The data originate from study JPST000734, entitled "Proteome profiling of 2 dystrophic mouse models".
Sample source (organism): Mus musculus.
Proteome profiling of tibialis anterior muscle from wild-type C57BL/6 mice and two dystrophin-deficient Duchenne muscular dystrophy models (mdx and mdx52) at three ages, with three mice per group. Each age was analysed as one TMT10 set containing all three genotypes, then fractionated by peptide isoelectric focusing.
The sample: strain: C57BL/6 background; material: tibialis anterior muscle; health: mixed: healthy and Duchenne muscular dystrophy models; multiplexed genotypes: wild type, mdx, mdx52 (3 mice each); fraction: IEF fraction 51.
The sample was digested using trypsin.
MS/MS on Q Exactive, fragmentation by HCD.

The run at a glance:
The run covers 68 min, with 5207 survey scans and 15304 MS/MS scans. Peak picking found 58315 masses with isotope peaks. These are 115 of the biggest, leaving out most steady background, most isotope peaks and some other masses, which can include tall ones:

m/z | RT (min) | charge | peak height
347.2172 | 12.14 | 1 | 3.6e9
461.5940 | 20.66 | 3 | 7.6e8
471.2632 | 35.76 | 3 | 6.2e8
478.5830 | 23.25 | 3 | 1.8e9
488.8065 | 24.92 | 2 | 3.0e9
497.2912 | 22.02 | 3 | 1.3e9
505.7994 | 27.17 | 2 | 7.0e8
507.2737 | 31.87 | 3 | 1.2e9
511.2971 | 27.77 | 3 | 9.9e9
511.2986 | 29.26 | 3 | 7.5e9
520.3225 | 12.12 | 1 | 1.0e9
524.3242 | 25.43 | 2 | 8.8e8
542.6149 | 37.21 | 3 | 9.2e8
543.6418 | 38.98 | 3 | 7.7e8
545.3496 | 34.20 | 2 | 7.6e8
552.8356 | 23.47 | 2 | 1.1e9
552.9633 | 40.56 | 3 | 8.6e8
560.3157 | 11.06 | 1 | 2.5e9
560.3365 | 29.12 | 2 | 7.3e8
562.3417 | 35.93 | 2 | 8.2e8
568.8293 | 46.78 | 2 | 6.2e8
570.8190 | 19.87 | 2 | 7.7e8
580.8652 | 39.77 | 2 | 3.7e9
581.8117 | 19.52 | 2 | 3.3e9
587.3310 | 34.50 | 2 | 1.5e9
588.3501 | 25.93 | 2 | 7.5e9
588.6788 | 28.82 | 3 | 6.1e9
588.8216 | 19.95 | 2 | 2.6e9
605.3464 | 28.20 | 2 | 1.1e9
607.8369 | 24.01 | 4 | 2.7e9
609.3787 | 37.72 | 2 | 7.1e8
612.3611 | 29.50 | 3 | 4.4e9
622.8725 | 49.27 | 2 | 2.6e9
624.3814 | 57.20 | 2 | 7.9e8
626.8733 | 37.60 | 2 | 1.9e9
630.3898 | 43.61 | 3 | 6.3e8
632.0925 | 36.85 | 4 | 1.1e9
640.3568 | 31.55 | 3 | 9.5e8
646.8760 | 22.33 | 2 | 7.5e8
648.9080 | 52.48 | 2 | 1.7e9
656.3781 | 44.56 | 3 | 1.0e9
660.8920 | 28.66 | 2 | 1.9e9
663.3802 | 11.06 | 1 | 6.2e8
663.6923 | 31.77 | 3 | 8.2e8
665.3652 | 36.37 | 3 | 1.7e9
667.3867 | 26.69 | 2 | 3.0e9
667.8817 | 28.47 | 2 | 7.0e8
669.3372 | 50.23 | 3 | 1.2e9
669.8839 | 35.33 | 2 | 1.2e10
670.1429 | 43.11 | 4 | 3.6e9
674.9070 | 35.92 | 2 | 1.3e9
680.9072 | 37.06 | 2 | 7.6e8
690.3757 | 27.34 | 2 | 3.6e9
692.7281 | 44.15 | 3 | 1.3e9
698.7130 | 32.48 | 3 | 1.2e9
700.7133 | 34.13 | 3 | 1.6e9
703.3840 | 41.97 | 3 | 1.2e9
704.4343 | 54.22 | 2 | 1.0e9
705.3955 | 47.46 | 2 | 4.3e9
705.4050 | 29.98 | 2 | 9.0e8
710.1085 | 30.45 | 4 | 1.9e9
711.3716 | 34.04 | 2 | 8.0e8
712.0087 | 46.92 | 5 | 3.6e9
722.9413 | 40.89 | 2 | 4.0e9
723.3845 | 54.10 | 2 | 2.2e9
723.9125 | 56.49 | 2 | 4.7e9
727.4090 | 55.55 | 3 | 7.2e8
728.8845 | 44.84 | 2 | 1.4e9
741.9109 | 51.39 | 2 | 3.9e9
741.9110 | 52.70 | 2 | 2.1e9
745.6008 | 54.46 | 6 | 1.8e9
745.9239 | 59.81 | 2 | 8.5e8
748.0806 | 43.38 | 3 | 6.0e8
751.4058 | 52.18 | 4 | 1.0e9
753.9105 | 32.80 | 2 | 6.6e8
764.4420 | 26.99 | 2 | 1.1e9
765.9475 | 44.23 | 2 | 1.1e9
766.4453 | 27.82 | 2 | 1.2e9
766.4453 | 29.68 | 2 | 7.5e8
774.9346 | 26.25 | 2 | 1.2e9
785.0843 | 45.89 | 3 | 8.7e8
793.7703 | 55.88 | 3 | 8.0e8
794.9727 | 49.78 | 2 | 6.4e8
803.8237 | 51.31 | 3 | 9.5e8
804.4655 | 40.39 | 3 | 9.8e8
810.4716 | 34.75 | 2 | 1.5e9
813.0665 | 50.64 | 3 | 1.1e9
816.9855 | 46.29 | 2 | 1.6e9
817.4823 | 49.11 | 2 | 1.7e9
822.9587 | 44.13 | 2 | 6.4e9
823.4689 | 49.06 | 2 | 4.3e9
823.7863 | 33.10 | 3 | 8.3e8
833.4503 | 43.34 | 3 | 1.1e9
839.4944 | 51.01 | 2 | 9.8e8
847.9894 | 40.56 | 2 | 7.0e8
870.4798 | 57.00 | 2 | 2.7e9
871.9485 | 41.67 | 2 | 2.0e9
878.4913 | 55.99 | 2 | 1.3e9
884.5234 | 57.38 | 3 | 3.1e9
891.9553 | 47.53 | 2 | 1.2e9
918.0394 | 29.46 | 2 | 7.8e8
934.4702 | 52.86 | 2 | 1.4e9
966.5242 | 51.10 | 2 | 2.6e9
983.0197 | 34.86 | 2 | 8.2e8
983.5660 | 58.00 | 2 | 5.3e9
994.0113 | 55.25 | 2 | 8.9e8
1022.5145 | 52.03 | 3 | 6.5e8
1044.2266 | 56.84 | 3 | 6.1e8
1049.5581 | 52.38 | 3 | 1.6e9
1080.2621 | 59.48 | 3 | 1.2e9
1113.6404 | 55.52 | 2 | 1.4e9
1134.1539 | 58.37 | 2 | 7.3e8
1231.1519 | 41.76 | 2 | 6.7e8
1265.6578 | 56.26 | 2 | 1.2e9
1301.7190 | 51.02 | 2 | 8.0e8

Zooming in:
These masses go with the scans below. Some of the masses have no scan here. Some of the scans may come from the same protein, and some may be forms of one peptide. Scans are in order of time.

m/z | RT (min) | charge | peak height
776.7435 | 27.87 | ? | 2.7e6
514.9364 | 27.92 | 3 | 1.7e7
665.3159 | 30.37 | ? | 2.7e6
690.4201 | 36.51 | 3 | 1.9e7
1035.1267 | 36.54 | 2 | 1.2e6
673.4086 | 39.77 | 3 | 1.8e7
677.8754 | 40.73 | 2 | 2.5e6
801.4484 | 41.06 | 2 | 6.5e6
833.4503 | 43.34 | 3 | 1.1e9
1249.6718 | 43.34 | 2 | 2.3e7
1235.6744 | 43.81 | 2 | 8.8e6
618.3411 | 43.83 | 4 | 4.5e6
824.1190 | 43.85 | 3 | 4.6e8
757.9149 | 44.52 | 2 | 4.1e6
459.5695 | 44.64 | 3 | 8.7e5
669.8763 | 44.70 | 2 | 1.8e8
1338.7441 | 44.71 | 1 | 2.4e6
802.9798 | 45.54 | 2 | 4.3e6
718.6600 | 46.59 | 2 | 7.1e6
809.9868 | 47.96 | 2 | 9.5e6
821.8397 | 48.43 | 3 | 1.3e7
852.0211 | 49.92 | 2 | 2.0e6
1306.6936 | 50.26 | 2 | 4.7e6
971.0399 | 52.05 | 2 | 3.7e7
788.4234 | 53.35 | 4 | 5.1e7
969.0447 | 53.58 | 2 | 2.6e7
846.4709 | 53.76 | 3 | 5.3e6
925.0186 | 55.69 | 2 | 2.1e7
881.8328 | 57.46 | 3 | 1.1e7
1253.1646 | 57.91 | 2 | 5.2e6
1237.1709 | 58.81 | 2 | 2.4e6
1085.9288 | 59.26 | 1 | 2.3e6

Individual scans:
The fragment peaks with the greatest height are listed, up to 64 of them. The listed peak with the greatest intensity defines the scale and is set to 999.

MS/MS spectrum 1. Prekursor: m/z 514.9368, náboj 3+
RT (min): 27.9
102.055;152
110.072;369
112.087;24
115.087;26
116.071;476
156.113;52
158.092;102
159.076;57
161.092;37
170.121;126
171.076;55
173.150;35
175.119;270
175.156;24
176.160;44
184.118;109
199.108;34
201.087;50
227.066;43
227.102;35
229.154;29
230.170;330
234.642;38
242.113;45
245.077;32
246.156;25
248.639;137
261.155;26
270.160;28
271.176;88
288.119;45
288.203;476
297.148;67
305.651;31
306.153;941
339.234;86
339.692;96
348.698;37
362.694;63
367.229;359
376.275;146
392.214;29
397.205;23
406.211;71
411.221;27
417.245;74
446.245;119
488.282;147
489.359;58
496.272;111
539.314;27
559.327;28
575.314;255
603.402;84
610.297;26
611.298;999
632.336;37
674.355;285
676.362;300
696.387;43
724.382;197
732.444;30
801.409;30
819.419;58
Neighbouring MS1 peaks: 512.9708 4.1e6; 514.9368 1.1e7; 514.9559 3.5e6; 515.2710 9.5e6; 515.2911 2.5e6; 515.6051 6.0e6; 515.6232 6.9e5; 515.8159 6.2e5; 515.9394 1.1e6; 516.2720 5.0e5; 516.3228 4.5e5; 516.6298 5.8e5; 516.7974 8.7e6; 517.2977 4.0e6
Ion assignments:
imm. E	102.055
imm. H	110.072
imm. R-NH3	112.087
y1-NH3	158.092
internal SA	159.076
y1	175.119
b1++	184.118
internal AE	201.087
internal ED-H2O	227.066
cleaved tag	230.170
internal ED	245.077
b2++	248.639
y2-NH3	271.176
internal SAE	288.119
y2	288.203
b3-H2O++	297.148
b3++	306.153
a1	339.234
b4++	362.694
b1	367.229
y3	417.245
y4	488.282
b2	496.272
y5	575.314
b3	611.298
y6	676.362
a4	696.387
b4	724.382
y7-H2O	801.409
y7	819.419
Hits:
1) (tmt)-HEDLE(me)TSAELR (90%)

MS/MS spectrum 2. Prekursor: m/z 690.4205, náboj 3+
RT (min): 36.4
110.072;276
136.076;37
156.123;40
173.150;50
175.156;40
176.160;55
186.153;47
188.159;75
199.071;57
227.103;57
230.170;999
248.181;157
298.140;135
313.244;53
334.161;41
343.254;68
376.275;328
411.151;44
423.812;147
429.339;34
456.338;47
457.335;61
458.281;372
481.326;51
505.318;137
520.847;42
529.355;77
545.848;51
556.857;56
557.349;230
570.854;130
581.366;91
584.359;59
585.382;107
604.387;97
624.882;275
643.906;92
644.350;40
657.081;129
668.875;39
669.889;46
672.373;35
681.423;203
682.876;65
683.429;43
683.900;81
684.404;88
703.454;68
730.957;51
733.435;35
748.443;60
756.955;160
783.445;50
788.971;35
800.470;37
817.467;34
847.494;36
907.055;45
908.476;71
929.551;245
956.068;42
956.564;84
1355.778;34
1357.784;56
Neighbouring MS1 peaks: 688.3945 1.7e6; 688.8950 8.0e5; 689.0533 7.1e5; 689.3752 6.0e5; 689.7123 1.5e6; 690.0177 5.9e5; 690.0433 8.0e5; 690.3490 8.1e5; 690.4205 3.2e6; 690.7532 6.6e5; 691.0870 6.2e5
Ion assignments:
cleaved tag	230.170
y1	376.275
b1	458.281
y2	505.318
a2	529.355
b2	557.349
b5++	570.854
internal PEK(tmt)	584.359
y3	604.387
y7++	643.906
internal VPEK(tmt)	683.429
b7++	683.900
b7++ 13C	684.404
y4	703.454
b8++	733.435
y9-NH3++	748.443
y9++	756.955
b4	783.445
b10++	847.494
y6	929.551
Hits:
1) (tmt)-K(succ)VPEK(tmt)PEVVEK(tmt) (90%)

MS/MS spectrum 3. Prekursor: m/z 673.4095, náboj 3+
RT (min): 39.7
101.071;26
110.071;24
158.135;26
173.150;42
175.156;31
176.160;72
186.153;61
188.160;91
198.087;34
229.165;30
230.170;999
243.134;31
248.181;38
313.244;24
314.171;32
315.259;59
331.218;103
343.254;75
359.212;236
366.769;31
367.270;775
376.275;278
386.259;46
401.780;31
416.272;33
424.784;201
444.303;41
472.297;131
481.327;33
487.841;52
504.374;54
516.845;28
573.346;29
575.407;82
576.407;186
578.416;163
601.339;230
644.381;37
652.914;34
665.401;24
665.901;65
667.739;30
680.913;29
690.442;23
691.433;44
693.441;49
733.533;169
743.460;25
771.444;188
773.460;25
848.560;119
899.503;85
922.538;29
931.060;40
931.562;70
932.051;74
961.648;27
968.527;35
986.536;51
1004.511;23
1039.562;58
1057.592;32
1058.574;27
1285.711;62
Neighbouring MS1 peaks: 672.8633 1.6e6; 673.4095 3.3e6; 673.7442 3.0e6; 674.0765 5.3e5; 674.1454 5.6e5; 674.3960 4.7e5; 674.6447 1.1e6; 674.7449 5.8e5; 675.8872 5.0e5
Ion assignments:
imm. Q	101.071
cleaved tag	230.170
internal LE	243.134
internal LEA	314.171
a1	331.218
b1	359.212
y2++	367.270
y1	376.275
y3-NH3++	416.272
y3++	424.784
a2	444.303
b2	472.297
y4++	481.327
y5++	516.845
a3	573.346
b3	601.339
parent-NH3+++	667.739
y2	733.533
b5	771.444
y3	848.560
b6	899.503
y4	961.648
b7-H2O	968.527
b7	986.536
b8-H2O	1039.562
Hits:
1) (tmt)-ELEAVQSAIN(deam)K(tmt)K(tmt) (99%)

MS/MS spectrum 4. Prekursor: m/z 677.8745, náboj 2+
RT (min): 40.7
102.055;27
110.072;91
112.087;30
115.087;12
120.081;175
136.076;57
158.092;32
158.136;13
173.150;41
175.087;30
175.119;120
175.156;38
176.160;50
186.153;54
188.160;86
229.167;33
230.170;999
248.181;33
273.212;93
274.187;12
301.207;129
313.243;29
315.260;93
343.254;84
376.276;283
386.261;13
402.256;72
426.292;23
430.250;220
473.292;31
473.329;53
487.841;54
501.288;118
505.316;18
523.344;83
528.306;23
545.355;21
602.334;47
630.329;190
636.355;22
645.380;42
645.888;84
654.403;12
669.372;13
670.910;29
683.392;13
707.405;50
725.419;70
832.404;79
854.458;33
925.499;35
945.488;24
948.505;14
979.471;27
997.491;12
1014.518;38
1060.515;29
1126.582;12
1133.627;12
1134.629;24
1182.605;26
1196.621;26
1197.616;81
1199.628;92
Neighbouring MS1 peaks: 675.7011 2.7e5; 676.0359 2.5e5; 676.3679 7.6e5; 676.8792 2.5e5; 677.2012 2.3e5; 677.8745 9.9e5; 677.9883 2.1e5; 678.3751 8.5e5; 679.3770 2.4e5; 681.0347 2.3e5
Ion assignments:
imm. E	102.055
imm. F	120.081
cleaved tag	230.170
a1	273.212
b1	301.207
y1	376.276
a2	402.256
b2	430.250
a3	473.292
b3	501.288
y2	523.344
a4	602.334
b4	630.329
y3-H2O	707.405
y3	725.419
b5	832.404
y4	854.458
y5	925.499
b6	979.471
Hits:
1) (tmt)-AEAEW(ox)FK(tmt) (90%)

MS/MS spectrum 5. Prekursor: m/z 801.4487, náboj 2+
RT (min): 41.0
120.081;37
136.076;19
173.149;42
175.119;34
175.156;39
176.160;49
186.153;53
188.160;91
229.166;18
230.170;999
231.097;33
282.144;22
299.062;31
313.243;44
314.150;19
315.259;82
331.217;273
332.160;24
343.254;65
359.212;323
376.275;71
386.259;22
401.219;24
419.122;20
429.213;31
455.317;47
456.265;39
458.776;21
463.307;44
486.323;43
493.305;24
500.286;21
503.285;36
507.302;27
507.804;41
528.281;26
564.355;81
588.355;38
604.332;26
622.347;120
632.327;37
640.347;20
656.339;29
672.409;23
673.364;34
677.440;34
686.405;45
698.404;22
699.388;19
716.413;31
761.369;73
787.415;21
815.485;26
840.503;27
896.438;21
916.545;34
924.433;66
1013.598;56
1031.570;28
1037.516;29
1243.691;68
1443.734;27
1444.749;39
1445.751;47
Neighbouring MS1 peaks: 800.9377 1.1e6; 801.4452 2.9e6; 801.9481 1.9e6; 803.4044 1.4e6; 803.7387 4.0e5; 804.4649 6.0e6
Ion assignments:
imm. F	120.081
cleaved tag	230.170
y2	231.097
internal PPS	282.144
internal PSF-H2O	314.150
a1	331.217
internal PSF	332.160
b1	359.212
internal PPSF	429.213
b2	456.265
internal PPSFV	528.281
y3	588.355
y9++	622.347
b4	640.347
internal PPSFVQ	656.339
b8++	686.405
y4-H2O	698.404
y4-NH3	699.388
y4	716.413
b5	787.415
y5	815.485
internal PSFVQK(tmt)	916.545
y7-H2O	1031.570
y9	1243.691
Hits:
1) (tmt)-EPPSFVQK(tmt)PD (99%)

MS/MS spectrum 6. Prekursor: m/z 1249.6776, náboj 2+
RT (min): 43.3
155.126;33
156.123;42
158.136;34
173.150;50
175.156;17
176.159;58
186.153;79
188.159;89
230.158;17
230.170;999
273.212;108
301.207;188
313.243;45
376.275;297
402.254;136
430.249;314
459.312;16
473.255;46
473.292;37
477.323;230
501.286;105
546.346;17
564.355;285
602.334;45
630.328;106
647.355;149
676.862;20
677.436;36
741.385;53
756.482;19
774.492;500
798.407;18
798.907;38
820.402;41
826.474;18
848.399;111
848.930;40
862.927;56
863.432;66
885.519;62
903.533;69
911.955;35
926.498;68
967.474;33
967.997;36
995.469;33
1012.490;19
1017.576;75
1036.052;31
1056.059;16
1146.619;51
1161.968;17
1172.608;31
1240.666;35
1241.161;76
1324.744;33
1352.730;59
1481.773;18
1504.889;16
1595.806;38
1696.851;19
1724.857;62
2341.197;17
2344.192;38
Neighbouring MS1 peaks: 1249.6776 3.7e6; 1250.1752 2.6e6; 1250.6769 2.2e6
Relative to scan 4, this peptide measures about 1143.61 Da heavier. Recurring here: that scan's b1, b2, b3, b4 and y1.
Ion assignments:
cleaved tag	230.170
a1	273.212
b1	301.207
y1	376.275
a2	402.254
b2	430.249
y2-H2O	459.312
a3	473.292
y2	477.323
b3	501.286
y3-H2O	546.346
y3	564.355
a4	602.334
b4	630.328
b7++	676.862
y4	677.436
b8++	741.385
y5-H2O	756.482
y5	774.492
b9++	798.407
a5	820.402
b5	848.399
b10++	862.927
b10++ 13C	863.432
y6-H2O	885.519
y6	903.533
y11-NH3++	926.498
a6	967.474
b12++	967.997
b6	995.469
y7	1017.576
y8	1146.619
parent-H2O++	1240.666
parent-NH3++	1241.161
b7	1352.730
b8	1481.773
b9	1595.806
a10	1696.851
b10	1724.857
Hits:
1) (tmt)-AEAEW(diox)FK(tmt)ENEPLSTK(tmt) (90%)

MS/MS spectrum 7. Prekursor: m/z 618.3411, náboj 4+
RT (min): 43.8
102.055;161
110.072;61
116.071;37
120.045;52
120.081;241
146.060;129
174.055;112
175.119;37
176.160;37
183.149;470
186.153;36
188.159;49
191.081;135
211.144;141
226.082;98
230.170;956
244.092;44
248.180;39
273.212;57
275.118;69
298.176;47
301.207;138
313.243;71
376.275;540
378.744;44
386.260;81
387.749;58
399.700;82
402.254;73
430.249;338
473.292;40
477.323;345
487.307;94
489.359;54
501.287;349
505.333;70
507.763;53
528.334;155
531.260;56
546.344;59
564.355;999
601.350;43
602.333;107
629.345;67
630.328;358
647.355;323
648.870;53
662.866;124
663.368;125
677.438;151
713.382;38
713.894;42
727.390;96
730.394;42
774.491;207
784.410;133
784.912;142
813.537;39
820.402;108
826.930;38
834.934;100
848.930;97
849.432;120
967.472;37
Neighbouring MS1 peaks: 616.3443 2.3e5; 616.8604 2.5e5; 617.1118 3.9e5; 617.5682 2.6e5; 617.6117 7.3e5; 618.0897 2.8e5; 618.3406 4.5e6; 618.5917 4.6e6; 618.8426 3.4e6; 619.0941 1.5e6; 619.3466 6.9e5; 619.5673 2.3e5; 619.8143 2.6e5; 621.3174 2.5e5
Relative to scan 6, the neutral mass is about 28.01 Da lighter. The peaks in common include that scan's b2, b3, b4, y1, y2, y3, y4 and y5. Shifted by that mass, divided by the ion's charge: that scan's b5 to 820.402, b6 to 967.472, b7++ to 662.866, b8++ to 727.390, b9++ to 784.410.
Ion assignments:
imm. E	102.055
imm. F	120.081
internal PL-CO	183.149
internal PL	211.144
internal EN-H2O	226.082
cleaved tag	230.170
internal EN	244.092
a1	273.212
internal PLS	298.176
b1	301.207
y1	376.275
y5-H2O++	378.744
y5++	387.749
a2	402.254
b2	430.249
a3	473.292
y2	477.323
internal K(tmt)E	487.307
b3	501.287
internal FK(tmt)	505.333
y3-H2O	546.344
y3	564.355
internal K(tmt)EN	601.350
a4	602.333
b4	630.328
b7++	662.866
b7++ 13C	663.368
y4	677.438
b8++	727.390
internal K(tmt)ENE	730.394
y5	774.491
b9++	784.410
b9++ 13C	784.912
b5	820.402
b10++	848.930
b10++ 13C	849.432
b6	967.472
Hits:
1) (tmt)-AEAEW(kyn)FK(tmt)ENEPLSTK(tmt) (90%)

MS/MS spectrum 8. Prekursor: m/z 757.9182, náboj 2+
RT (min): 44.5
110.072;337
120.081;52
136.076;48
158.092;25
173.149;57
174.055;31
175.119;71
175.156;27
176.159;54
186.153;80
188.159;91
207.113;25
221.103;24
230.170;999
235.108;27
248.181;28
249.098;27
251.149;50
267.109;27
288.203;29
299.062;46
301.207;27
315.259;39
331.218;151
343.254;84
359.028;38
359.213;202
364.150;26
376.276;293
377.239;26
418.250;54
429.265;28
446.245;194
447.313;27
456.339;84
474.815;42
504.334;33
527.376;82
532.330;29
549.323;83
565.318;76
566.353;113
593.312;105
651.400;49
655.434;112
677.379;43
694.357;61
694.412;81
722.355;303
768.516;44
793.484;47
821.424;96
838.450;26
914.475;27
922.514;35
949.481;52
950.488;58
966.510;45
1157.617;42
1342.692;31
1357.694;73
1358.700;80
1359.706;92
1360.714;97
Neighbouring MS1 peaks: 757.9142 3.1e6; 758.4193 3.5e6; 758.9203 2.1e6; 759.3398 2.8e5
Ion assignments:
imm. F	120.081
cleaved tag	230.170
a1	331.218
b1	359.213
internal SFE	364.150
y1	376.276
a2	418.250
b2	446.245
y2-NH3	549.323
a3	565.318
y2	566.353
b3	593.312
y3-NH3	677.379
a4	694.357
y3	694.412
b4	722.355
y4	793.484
b5	821.424
y5	922.514
b6	949.481
b6 13C	950.488
Hits:
1) (tmt)-ESFEVQW(kyn)K(tmt) (90%)

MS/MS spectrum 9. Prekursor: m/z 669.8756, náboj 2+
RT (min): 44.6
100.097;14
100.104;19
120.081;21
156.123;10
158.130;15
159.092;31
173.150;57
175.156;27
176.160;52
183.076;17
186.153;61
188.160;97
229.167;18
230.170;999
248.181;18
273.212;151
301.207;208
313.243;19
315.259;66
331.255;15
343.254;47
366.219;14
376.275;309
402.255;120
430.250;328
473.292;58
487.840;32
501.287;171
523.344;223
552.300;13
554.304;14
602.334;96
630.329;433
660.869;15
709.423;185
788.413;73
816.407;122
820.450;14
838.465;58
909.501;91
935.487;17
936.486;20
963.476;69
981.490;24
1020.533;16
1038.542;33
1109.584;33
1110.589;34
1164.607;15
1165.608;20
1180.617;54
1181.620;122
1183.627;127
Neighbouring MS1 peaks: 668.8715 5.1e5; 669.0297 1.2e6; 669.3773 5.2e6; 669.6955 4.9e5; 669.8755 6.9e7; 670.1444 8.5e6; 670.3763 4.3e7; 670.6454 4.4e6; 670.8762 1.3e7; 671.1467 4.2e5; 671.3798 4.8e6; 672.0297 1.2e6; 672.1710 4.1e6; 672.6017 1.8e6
Against scan 4, the neutral mass is about 16.00 Da lighter. Recurring here: that scan's b1, b2, b3, b4, y1 and y2. Shifted by that mass: that scan's b5 to 816.407, b6 to 963.476, y3 to 709.423, y4 to 838.465, y5 to 909.501.
Ion assignments:
imm. F	120.081
imm. W	159.092
cleaved tag	230.170
a1	273.212
b1	301.207
y1	376.275
a2	402.255
b2	430.250
a3	473.292
b3	501.287
y2	523.344
a4	602.334
b4	630.329
parent-H2O++	660.869
y3	709.423
a5	788.413
b5	816.407
y4-H2O	820.450
y4	838.465
y5	909.501
a6	935.487
a6 13C	936.486
b6	963.476
y6-H2O	1020.533
y6	1038.542
Hits:
1) (tmt)-AEAEWFK(tmt) (99%)

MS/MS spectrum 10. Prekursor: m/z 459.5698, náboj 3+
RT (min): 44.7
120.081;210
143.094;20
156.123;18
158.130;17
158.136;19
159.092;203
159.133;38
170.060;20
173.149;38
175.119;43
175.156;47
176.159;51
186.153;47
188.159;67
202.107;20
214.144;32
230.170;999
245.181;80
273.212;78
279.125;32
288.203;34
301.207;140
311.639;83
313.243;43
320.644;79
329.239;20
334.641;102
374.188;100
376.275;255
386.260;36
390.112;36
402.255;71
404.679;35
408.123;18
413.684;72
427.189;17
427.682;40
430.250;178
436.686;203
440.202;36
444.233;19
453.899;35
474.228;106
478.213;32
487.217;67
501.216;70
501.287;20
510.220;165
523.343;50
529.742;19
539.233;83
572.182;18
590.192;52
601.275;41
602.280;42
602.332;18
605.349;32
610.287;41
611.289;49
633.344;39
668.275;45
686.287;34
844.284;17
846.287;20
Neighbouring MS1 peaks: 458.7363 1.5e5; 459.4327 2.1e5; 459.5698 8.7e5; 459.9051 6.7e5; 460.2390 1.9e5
Compared with scan 9, the neutral mass is about 37.95 Da heavier. Recurring here: scan 9's b1, b2, b3, y1 and y2. Moved by the same mass: that scan's b4 to 668.275.
Ion assignments:
imm. F	120.081
imm. W	159.092
cleaved tag	230.170
a1	273.212
b1	301.207
y1	376.275
a2	402.255
b2	430.250
y5++	474.228
b3	501.287
y2	523.343
y6-H2O++	529.742
internal AE(ca)WF	572.182
b4	668.275
Hits:
1) (tmt)-AEAEWFK(tmt) with a calcium ion in place of two protons (+37.947 Da); the site is not settled (90%)

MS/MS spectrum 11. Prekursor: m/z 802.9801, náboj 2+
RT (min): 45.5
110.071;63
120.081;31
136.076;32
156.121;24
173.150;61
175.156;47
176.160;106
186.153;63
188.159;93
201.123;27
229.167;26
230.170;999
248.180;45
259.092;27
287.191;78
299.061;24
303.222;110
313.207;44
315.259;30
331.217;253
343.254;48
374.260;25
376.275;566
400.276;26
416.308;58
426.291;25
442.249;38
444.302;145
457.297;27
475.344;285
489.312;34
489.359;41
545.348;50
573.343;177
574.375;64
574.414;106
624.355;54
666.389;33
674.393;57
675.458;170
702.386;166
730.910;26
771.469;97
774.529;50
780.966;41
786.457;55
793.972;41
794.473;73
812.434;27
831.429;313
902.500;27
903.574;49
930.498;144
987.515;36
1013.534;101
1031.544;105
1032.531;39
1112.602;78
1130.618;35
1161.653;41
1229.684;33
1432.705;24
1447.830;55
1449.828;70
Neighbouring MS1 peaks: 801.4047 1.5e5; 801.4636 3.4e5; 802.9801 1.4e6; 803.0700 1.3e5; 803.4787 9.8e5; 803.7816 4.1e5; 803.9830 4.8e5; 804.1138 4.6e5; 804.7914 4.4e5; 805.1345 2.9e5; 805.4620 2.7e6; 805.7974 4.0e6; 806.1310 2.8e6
Ion assignments:
internal VT	201.123
cleaved tag	230.170
internal EE	259.092
a1	303.222
b1	331.217
y1	376.275
a2	416.308
b2-H2O	426.291
b2	444.302
y2	475.344
a3	545.348
b3	573.343
y3	574.414
a4	674.393
y4	675.458
b4	702.386
y5	774.529
parent-H2O++	793.972
parent-H2O++ 13C	794.473
b5	831.429
a6	902.500
y6	903.574
b6	930.498
b7-H2O	1013.534
b7	1031.544
b8-H2O	1112.602
b8	1130.618
y8	1161.653
b9	1229.684
Hits:
1) (tmt)-TLEEEVTVVK(tmt) (99%)

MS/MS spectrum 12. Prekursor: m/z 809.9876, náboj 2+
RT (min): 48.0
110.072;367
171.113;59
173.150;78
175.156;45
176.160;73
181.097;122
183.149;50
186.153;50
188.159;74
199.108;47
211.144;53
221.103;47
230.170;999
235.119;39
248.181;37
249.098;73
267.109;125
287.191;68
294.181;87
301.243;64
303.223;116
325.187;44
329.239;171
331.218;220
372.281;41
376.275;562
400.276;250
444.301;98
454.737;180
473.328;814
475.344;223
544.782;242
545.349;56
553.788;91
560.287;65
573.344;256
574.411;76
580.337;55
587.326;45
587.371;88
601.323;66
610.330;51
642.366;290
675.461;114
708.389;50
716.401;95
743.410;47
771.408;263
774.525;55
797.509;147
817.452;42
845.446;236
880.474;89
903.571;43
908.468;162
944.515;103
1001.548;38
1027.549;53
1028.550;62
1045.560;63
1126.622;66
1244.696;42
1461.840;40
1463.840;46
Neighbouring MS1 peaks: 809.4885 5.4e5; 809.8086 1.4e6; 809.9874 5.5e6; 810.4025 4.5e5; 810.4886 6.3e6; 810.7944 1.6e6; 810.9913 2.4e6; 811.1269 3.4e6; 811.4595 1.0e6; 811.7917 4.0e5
Against scan 11, the neutral mass is about 14.02 Da heavier. Recurring here: scan 11's b2, b3, y1, y2, y3, y4, y5 and y6. Moved by the same mass: that scan's b4 to 716.401, b5 to 845.446, b6 to 944.515, b7 to 1045.560.
Ion assignments:
cleaved tag	230.170
a1	303.223
b1	331.218
y1	376.275
b2	444.301
y2	475.344
a3	545.349
b3	573.344
y3	574.411
y4	675.461
b4	716.401
y5	774.525
a5	817.452
b5	845.446
y6	903.571
b6	944.515
b7-H2O	1027.549
b7-H2O 13C	1028.550
b7	1045.560
b8-H2O	1126.622
Hits:
1) (tmt)-TLEE(me)EVTVVK(tmt) (90%)

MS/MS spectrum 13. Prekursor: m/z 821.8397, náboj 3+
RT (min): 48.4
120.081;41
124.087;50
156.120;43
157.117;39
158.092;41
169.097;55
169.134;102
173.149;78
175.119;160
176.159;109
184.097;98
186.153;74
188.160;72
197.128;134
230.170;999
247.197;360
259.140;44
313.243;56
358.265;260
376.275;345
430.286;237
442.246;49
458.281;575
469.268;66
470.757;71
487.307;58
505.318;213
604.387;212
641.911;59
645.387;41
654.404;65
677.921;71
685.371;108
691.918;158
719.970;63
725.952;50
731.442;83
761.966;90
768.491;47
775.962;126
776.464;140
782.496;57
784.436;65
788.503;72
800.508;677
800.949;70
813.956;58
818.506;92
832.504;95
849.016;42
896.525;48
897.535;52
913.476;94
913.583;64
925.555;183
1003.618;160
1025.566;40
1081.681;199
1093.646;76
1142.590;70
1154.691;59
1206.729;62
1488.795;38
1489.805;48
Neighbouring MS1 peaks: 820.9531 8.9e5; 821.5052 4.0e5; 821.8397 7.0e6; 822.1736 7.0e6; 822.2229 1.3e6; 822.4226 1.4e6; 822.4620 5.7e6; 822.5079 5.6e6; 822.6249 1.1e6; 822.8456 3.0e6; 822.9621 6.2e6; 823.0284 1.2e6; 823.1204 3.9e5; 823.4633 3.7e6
Ion assignments:
internal PA	169.097
internal PV-CO	169.134
internal PV	197.128
cleaved tag	230.170
y1-H2O	358.265
y1	376.275
a1	430.286
b1	458.281
y2-H2O	487.307
y2	505.318
y3	604.387
b3	654.404
b7++	691.918
y9++	719.970
b8-H2O++	731.442
b9++	775.962
b9++ 13C	776.464
y5-H2O	782.496
y5	800.508
b10++	832.504
y11++	849.016
b5	896.525
b5 13C	897.535
y6	913.583
internal PVIEEK(tmt)	925.555
y14++	1003.618
b6	1025.566
y8	1081.681
Hits:
1) (tmt)-K(succ)PVIEEK(tmt)PAIPVVEK(tmt) (90%)

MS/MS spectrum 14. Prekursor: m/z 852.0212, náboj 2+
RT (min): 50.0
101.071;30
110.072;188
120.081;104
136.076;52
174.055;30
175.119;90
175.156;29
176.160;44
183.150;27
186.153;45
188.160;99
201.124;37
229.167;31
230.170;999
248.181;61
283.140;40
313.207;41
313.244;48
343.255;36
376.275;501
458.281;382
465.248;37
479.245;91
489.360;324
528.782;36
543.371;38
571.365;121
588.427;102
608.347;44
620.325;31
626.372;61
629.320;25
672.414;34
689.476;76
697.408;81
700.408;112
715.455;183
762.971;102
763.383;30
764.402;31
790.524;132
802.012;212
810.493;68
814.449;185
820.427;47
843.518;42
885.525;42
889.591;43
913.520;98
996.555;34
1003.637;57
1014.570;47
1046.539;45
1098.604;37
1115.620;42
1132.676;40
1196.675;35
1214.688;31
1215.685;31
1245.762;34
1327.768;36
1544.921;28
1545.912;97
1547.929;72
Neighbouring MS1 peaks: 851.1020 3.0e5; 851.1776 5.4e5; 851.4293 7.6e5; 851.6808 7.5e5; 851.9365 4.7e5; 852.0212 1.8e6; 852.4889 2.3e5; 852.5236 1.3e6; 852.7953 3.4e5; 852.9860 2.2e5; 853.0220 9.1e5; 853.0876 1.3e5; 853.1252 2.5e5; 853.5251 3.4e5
Ion assignments:
internal VT	201.124
cleaved tag	230.170
y1	376.275
b1	458.281
y2	489.360
a2	543.371
b2	571.365
y3	588.427
a3	672.414
y4	689.476
b3	700.408
y5	790.524
b4	814.449
a5	885.525
y6	889.591
b5	913.520
b6-H2O	996.555
y7	1003.637
b6	1014.570
b7	1115.620
y8	1132.676
b8-H2O	1196.675
b8	1214.688
b8 13C	1215.685
y9	1245.762
b9	1327.768
Hits:
1) (tmt)-K(succ)IENVTTVLK(tmt) (90%)

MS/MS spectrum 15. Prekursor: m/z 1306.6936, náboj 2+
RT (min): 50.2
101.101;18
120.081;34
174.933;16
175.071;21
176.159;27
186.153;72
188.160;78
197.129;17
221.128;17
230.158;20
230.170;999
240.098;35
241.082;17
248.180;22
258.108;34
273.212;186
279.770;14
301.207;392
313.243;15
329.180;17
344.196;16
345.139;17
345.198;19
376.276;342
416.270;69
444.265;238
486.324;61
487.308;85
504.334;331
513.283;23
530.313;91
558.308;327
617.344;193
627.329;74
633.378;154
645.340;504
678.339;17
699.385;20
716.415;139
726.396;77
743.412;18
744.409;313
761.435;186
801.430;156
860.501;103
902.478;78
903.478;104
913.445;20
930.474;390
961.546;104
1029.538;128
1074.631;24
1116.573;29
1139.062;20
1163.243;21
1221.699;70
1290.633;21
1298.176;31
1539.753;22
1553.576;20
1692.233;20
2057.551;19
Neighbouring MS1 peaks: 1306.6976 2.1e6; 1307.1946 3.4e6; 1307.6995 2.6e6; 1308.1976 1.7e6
Ion assignments:
imm. F	120.081
internal SS	175.071
cleaved tag	230.170
internal E(me)N-H2O	240.098
internal E(me)N	258.108
a1	273.212
b1	301.207
internal TVQ	329.180
internal E(me)NS	345.139
y1	376.276
a2	416.270
b2	444.265
y2-H2O	486.324
y2-NH3	487.308
y2	504.334
a3	530.313
b3	558.308
a4	617.344
b4-H2O	627.329
y3	633.378
b4	645.340
a5	716.415
b5-H2O	726.396
b5	744.409
y4	761.435
b6	801.430
y5	860.501
a7	902.478
b7-NH3	913.445
b7	930.474
y6	961.546
b8	1029.538
y7	1074.631
b9	1116.573
y8	1221.699
b11	1290.633
parent-NH3++	1298.176
Hits:
1) (tmt)-AE(me)NSVGEVSSSTFLTVQEQK(tmt) (90%)

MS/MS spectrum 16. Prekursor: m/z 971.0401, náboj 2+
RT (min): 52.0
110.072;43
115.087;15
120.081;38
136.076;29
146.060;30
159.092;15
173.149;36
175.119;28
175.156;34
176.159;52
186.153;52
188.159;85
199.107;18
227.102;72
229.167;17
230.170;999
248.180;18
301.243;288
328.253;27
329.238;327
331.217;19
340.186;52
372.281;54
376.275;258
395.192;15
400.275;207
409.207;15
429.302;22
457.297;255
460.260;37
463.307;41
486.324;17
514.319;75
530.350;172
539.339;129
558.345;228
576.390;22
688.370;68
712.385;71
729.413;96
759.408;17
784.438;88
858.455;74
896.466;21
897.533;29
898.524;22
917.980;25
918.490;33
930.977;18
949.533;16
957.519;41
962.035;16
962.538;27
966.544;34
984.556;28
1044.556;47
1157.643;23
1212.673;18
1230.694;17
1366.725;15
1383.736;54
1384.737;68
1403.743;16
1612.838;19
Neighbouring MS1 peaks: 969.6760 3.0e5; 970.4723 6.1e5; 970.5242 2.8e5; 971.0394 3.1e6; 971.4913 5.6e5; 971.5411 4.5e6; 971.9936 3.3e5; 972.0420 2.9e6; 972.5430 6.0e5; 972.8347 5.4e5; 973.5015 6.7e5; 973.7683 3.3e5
Ion assignments:
imm. Y	136.076
imm. W	159.092
internal TP	199.107
internal PE	227.102
cleaved tag	230.170
a1	301.243
b1	329.238
internal PEL	340.186
a2	372.281
y1	376.275
b2	400.275
a3	429.302
b3	457.297
a4	530.350
y2	539.339
b4	558.345
y3-NH3	712.385
y3	729.413
b6	784.438
y4	858.455
y5	957.519
parent-H2O++	962.035
parent-H2O++ 13C	962.538
b8-H2O	966.544
b8	984.556
y6	1044.556
y7	1157.643
b10	1212.673
y9	1383.736
b11-H2O	1384.737
y12	1612.838
Hits:
1) (tmt)-VAGTPELSVEW(kyn)YK(tmt) (90%)

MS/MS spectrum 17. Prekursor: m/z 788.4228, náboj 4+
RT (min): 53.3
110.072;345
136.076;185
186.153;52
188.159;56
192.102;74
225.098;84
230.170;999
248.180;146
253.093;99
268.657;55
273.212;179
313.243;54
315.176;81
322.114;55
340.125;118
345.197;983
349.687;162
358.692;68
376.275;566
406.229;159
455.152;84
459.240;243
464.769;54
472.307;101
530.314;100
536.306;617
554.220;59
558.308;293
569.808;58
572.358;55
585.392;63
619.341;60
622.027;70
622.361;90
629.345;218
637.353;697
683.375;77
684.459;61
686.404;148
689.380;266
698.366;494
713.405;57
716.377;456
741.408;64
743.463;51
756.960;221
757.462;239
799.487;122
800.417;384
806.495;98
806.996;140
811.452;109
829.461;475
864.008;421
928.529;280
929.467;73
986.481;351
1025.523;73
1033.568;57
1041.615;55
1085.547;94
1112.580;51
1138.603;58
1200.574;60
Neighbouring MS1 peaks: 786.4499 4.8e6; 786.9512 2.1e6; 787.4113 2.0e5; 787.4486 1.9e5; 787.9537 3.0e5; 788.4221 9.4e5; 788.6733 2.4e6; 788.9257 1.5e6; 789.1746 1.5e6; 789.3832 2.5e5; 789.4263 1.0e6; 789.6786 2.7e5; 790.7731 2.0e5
Ion assignments:
imm. H	110.072
imm. Y	136.076
internal HS	225.098
cleaved tag	230.170
internal DH	253.093
y2++	268.657
internal DHS-H2O	322.114
internal DHS	340.125
b1	345.197
y1	376.275
internal DHSD	455.152
b2	459.240
internal NK(tmt)	472.307
a3	530.314
y2	536.306
b3	558.308
internal K(tmt)VD	572.358
internal INK(tmt)	585.392
y3-H2O	619.341
b13+++	622.027
b13+++ 13C	622.361
b4	629.345
y3	637.353
internal VINK(tmt)	684.459
internal NK(tmt)VD	686.404
b15+++	689.380
b5-H2O	698.366
b5	716.377
b17+++	741.408
b10++	756.960
b10++ 13C	757.462
y4	800.417
b11++	806.495
b11++ 13C	806.996
b6-H2O	811.452
b6	829.461
b12++	864.008
b7	928.529
y5	929.467
y6	986.481
b15++	1033.568
b8	1041.615
y7	1085.547
y8	1200.574
Hits:
1) (tmt)-N(deam)NVASLVINK(tmt)VDHSDVGEYTC(cam)K(tmt) (95%)

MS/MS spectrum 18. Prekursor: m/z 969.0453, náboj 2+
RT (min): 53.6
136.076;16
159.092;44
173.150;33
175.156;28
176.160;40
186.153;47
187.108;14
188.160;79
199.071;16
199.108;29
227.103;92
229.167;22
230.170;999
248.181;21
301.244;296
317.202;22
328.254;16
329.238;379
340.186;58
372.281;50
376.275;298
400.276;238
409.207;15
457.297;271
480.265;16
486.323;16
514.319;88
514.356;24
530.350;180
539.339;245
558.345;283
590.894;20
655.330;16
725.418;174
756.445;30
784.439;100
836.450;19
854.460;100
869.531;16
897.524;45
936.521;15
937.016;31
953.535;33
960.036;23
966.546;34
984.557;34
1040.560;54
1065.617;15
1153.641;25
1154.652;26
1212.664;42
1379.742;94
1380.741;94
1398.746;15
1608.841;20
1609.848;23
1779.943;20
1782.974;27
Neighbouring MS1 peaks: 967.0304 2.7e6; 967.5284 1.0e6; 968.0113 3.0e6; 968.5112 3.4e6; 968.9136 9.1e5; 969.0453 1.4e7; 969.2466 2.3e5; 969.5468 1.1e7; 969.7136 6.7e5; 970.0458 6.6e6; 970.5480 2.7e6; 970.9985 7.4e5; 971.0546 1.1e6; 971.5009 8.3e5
Compared with scan 16, this peptide measures about 3.99 Da lighter. Shared peaks include that scan's b2, b3, b4, b6, b8, b10, y1 and y2. Shifted by that mass: scan 16's y3 to 725.418, y4 to 854.460, y5 to 953.535, y6 to 1040.560, y7 to 1153.641.
Ion assignments:
imm. Y	136.076
imm. W	159.092
internal SV	187.108
internal TP	199.108
internal PE	227.103
cleaved tag	230.170
a1	301.244
b1	329.238
internal PEL	340.186
a2	372.281
y1	376.275
b2	400.276
b3	457.297
a4	530.350
y2	539.339
b4	558.345
internal PELSVE	655.330
y3	725.418
a6	756.445
b6	784.439
y4-H2O	836.450
y4	854.460
a7	869.531
b7	897.524
y5	953.535
parent-H2O++	960.036
b8-H2O	966.546
b8	984.557
y6	1040.560
b9-H2O	1065.617
y7	1153.641
y7 13C	1154.652
b10	1212.664
y9	1379.742
b11-H2O	1380.741
b11	1398.746
y12	1608.841
y12 13C	1609.848
Hits:
1) (tmt)-VAGTPELSVEWYK(tmt) (99%)

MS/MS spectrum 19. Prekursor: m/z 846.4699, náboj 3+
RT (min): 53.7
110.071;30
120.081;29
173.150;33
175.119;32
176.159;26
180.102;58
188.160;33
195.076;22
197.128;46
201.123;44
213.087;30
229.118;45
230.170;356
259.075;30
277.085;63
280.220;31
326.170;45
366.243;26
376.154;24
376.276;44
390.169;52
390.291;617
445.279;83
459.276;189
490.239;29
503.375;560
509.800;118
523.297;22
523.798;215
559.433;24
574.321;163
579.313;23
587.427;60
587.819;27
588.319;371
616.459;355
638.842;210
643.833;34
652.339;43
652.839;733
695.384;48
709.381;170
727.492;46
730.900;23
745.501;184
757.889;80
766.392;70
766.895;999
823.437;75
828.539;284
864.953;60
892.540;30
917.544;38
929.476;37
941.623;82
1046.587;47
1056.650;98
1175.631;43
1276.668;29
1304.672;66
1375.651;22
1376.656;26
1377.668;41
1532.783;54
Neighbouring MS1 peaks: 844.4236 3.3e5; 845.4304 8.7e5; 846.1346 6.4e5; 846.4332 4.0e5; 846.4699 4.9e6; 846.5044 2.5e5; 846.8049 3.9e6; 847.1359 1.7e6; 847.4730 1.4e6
Ion assignments: -
Hits: no confident match

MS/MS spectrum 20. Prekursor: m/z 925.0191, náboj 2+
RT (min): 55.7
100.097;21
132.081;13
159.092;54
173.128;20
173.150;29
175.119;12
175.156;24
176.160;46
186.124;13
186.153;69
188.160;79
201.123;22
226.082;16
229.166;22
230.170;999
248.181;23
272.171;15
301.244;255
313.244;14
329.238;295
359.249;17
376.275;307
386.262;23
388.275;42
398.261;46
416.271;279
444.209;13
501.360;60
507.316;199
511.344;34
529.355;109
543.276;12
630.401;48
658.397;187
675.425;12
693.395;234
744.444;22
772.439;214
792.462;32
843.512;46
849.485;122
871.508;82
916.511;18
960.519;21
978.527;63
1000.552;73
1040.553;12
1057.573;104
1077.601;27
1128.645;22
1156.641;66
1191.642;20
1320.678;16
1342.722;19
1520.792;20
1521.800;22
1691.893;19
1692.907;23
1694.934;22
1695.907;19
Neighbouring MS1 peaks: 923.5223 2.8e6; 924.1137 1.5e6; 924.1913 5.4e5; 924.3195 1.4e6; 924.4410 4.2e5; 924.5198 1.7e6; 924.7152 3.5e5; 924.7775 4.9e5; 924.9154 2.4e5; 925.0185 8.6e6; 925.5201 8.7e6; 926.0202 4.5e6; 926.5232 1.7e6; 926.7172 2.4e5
Ion assignments:
imm. W	159.092
internal SL-CO	173.128
internal SL	201.123
cleaved tag	230.170
a1	301.244
b1	329.238
y1-NH3	359.249
y1	376.275
a2	388.275
b2-H2O	398.261
b2	416.271
internal SLEN	444.209
a3	501.360
y2	507.316
b3-H2O	511.344
b3	529.355
a4	630.401
b4	658.397
y3	693.395
a5	744.444
b5	772.439
y4	792.462
a6	843.512
y5	849.485
b6	871.508
parent-NH3++	916.511
y6-H2O	960.519
y6	978.527
b7	1000.552
b8-NH3	1040.553
b8	1057.573
y7	1077.601
a9	1128.645
b9	1156.641
y8	1191.642
y9	1320.678
b10	1342.722
y11	1520.792
y11 13C	1521.800
Hits:
1) (tmt)-VSLENVEGVWMK(tmt) (99%)

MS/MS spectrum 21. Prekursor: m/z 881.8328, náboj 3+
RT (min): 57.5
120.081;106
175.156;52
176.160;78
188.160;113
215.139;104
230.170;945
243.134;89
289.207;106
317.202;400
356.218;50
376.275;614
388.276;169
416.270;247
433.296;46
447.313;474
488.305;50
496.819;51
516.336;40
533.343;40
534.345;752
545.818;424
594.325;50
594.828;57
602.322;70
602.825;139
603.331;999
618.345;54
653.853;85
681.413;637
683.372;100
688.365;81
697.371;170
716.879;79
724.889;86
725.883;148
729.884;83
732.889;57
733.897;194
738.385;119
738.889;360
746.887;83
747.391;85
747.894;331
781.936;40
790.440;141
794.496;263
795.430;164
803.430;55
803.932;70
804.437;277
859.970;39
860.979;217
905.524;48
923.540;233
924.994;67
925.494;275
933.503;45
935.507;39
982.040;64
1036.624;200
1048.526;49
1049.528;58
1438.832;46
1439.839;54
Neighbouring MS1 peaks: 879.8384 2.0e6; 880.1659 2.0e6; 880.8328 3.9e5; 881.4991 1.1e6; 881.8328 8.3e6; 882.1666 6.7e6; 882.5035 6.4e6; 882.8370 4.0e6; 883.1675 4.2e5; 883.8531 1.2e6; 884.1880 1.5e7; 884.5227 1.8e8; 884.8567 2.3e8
Ion assignments:
imm. F	120.081
internal TI	215.139
cleaved tag	230.170
internal LE	243.134
a1	289.207
b1	317.202
internal ILE	356.218
y1	376.275
a2	388.276
b2	416.270
y2	447.313
b4++	488.305
y3-H2O	516.336
y3	534.345
b5++	545.818
b6-H2O++	594.325
b6-H2O++ 13C	594.828
b6++	603.331
b3	618.345
b7++	653.853
y4	681.413
b8-H2O++	688.365
b8++	697.371
b9-H2O++	738.889
b9++	747.894
y5	794.496
b10-H2O++	795.430
b10++	804.437
b11++	860.979
y6-H2O	905.524
y6	923.540
b12++	925.494
b13++	982.040
y7	1036.624
y11	1438.832
y11 13C	1439.839
Hits:
1) (tmt)-SVW(ox)K(tmt)DDTSTILELFSAK(tmt) (90%)

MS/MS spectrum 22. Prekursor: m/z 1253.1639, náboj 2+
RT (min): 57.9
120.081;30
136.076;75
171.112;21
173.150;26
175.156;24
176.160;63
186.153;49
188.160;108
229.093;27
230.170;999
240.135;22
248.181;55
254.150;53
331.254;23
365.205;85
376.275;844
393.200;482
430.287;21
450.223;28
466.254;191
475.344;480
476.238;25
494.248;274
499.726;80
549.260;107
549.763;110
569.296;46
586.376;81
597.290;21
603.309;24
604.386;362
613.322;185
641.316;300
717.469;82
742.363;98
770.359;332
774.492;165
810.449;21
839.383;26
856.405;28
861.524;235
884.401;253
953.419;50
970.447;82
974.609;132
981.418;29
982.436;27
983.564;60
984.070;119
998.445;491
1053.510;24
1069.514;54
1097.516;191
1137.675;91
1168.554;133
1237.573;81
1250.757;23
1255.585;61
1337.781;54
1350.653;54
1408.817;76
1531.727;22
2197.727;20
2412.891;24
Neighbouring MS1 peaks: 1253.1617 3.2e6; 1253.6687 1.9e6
Ion assignments:
imm. F	120.081
imm. Y	136.076
internal VA	171.112
internal NN	229.093
cleaved tag	230.170
a1	365.205
y1	376.275
b1	393.200
a2	466.254
y2	475.344
b2-H2O	476.238
b2	494.248
y3-H2O	586.376
y3	604.386
a3	613.322
b3	641.316
y4	717.469
a4	742.363
b4	770.359
y5	774.492
a5	856.405
y6	861.524
b5	884.401
a6	970.447
y7	974.609
b6-NH3	981.418
b6	998.445
a7	1069.514
b7	1097.516
y8	1137.675
b8	1168.554
b9-H2O	1237.573
y9	1250.757
b9	1255.585
y10	1337.781
b10-H2O	1350.653
y11	1408.817
b11	1531.727
Hits:
1) (tmt)-M(diox)TFENNVASLYLSGIEVK(tmt) (90%)

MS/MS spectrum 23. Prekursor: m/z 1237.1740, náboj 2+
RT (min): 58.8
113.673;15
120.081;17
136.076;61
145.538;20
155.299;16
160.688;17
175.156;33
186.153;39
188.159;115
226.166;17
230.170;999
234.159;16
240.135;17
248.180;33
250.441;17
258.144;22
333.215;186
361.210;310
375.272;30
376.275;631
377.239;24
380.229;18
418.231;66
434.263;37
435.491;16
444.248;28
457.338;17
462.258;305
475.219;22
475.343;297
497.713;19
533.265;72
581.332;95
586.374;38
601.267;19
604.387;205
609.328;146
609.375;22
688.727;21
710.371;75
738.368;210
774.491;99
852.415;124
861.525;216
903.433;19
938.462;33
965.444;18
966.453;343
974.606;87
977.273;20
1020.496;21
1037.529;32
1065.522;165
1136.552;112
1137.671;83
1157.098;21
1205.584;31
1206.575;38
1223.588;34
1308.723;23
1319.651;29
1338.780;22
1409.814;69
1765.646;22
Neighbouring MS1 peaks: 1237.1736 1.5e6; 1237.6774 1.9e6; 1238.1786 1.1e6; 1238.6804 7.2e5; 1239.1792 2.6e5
Relative to scan 22, this peptide measures about 31.98 Da lighter. Recurring here: scan 22's y1, y2, y3, y5, y6, y7 and y8. Moved by the same mass: scan 22's b2 to 462.258, b3 to 609.328, b4 to 738.368, b5 to 852.415, b6 to 966.453.
Ion assignments:
imm. F	120.081
imm. Y	136.076
cleaved tag	230.170
internal VAS-H2O	240.135
internal VAS	258.144
a1	333.215
b1	361.210
y1	376.275
a2	434.263
b2-H2O	444.248
b2	462.258
y2	475.343
a3	581.332
y3-H2O	586.374
y3	604.387
b3	609.328
a4	710.371
b4	738.368
y5	774.491
b5	852.415
y6	861.525
a6	938.462
b6	966.453
y7	974.606
a7	1037.529
b7	1065.522
b8	1136.552
y8	1137.671
b9-H2O	1205.584
b9-NH3	1206.575
b9	1223.588
b10-NH3	1319.651
Hits:
1) (tmt)-MTFENNVASLYLSGIEVK(tmt) (99%)

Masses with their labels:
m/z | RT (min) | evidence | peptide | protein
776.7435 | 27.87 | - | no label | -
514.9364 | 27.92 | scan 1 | (tmt)-HEDLE(me)TSAELR | Ttn
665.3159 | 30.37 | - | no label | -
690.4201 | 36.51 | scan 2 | (tmt)-K(succ)VPEK(tmt)PEVVEK(tmt) | Ttn
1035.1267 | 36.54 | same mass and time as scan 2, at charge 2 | (tmt)-K(succ)VPEK(tmt)PEVVEK(tmt) | Ttn
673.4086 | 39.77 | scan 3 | (tmt)-ELEAVQSAIN(deam)K(tmt)K(tmt) | Ttn
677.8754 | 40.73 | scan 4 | (tmt)-AEAEW(ox)FK(tmt) | Ttn
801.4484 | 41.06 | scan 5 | (tmt)-EPPSFVQK(tmt)PD | Ttn
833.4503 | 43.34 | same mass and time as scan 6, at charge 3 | (tmt)-AEAEW(diox)FK(tmt)ENEPLSTK(tmt) | Ttn
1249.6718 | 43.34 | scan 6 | (tmt)-AEAEW(diox)FK(tmt)ENEPLSTK(tmt) | Ttn
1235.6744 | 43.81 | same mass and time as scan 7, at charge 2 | (tmt)-AEAEW(kyn)FK(tmt)ENEPLSTK(tmt) | Ttn
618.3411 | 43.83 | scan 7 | (tmt)-AEAEW(kyn)FK(tmt)ENEPLSTK(tmt) | Ttn
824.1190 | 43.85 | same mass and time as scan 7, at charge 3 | (tmt)-AEAEW(kyn)FK(tmt)ENEPLSTK(tmt) | Ttn
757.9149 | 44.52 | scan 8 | (tmt)-ESFEVQW(kyn)K(tmt) | Ttn
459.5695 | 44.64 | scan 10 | (tmt)-AEAEWFK(tmt) plus a calcium ion in place of two protons (+37.947 Da), site not determined | Ttn
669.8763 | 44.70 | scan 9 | (tmt)-AEAEWFK(tmt) | Ttn
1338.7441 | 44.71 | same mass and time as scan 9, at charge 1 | (tmt)-AEAEWFK(tmt) | Ttn
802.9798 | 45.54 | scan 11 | (tmt)-TLEEEVTVVK(tmt) | Ttn
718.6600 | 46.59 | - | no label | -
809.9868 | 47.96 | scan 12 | (tmt)-TLEE(me)EVTVVK(tmt) | Ttn
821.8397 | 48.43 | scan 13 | (tmt)-K(succ)PVIEEK(tmt)PAIPVVEK(tmt) | Ttn
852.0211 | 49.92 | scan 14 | (tmt)-K(succ)IENVTTVLK(tmt) | Ttn
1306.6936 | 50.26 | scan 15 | (tmt)-AE(me)NSVGEVSSSTFLTVQEQK(tmt) | Ttn
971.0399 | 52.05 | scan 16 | (tmt)-VAGTPELSVEW(kyn)YK(tmt) | Ttn
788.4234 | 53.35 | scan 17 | (tmt)-N(deam)NVASLVINK(tmt)VDHSDVGEYTC(cam)K(tmt) | Ttn
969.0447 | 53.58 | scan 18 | (tmt)-VAGTPELSVEWYK(tmt) | Ttn
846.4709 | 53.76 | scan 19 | no label | -
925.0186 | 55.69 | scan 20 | (tmt)-VSLENVEGVWMK(tmt) | Ttn
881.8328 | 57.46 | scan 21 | (tmt)-SVW(ox)K(tmt)DDTSTILELFSAK(tmt) | Ttn
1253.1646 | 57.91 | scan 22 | (tmt)-M(diox)TFENNVASLYLSGIEVK(tmt) | Ttn
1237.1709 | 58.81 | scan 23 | (tmt)-MTFENNVASLYLSGIEVK(tmt) | Ttn
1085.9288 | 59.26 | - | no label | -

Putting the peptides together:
- Scans 1, 2, 3, 4, 5, 6, 7, 8, 9, 10, 11, 12, 13, 14, 15, 16, 17, 18, 20, 21, 22 and 23: 16 peptides of Titin (Ttn, A2ASS6). These scans cover residues 2385-2396, 4537-4548, 5422-5439, 5703-5719, 5941-5950, 6615-6627, 7960-7981, 8661-8670, 8923-8942, 9706-9716, 12441-12455, 12698-12708, 13006-13015, 14367-14374 and 14818-14832 of its 35213 residues.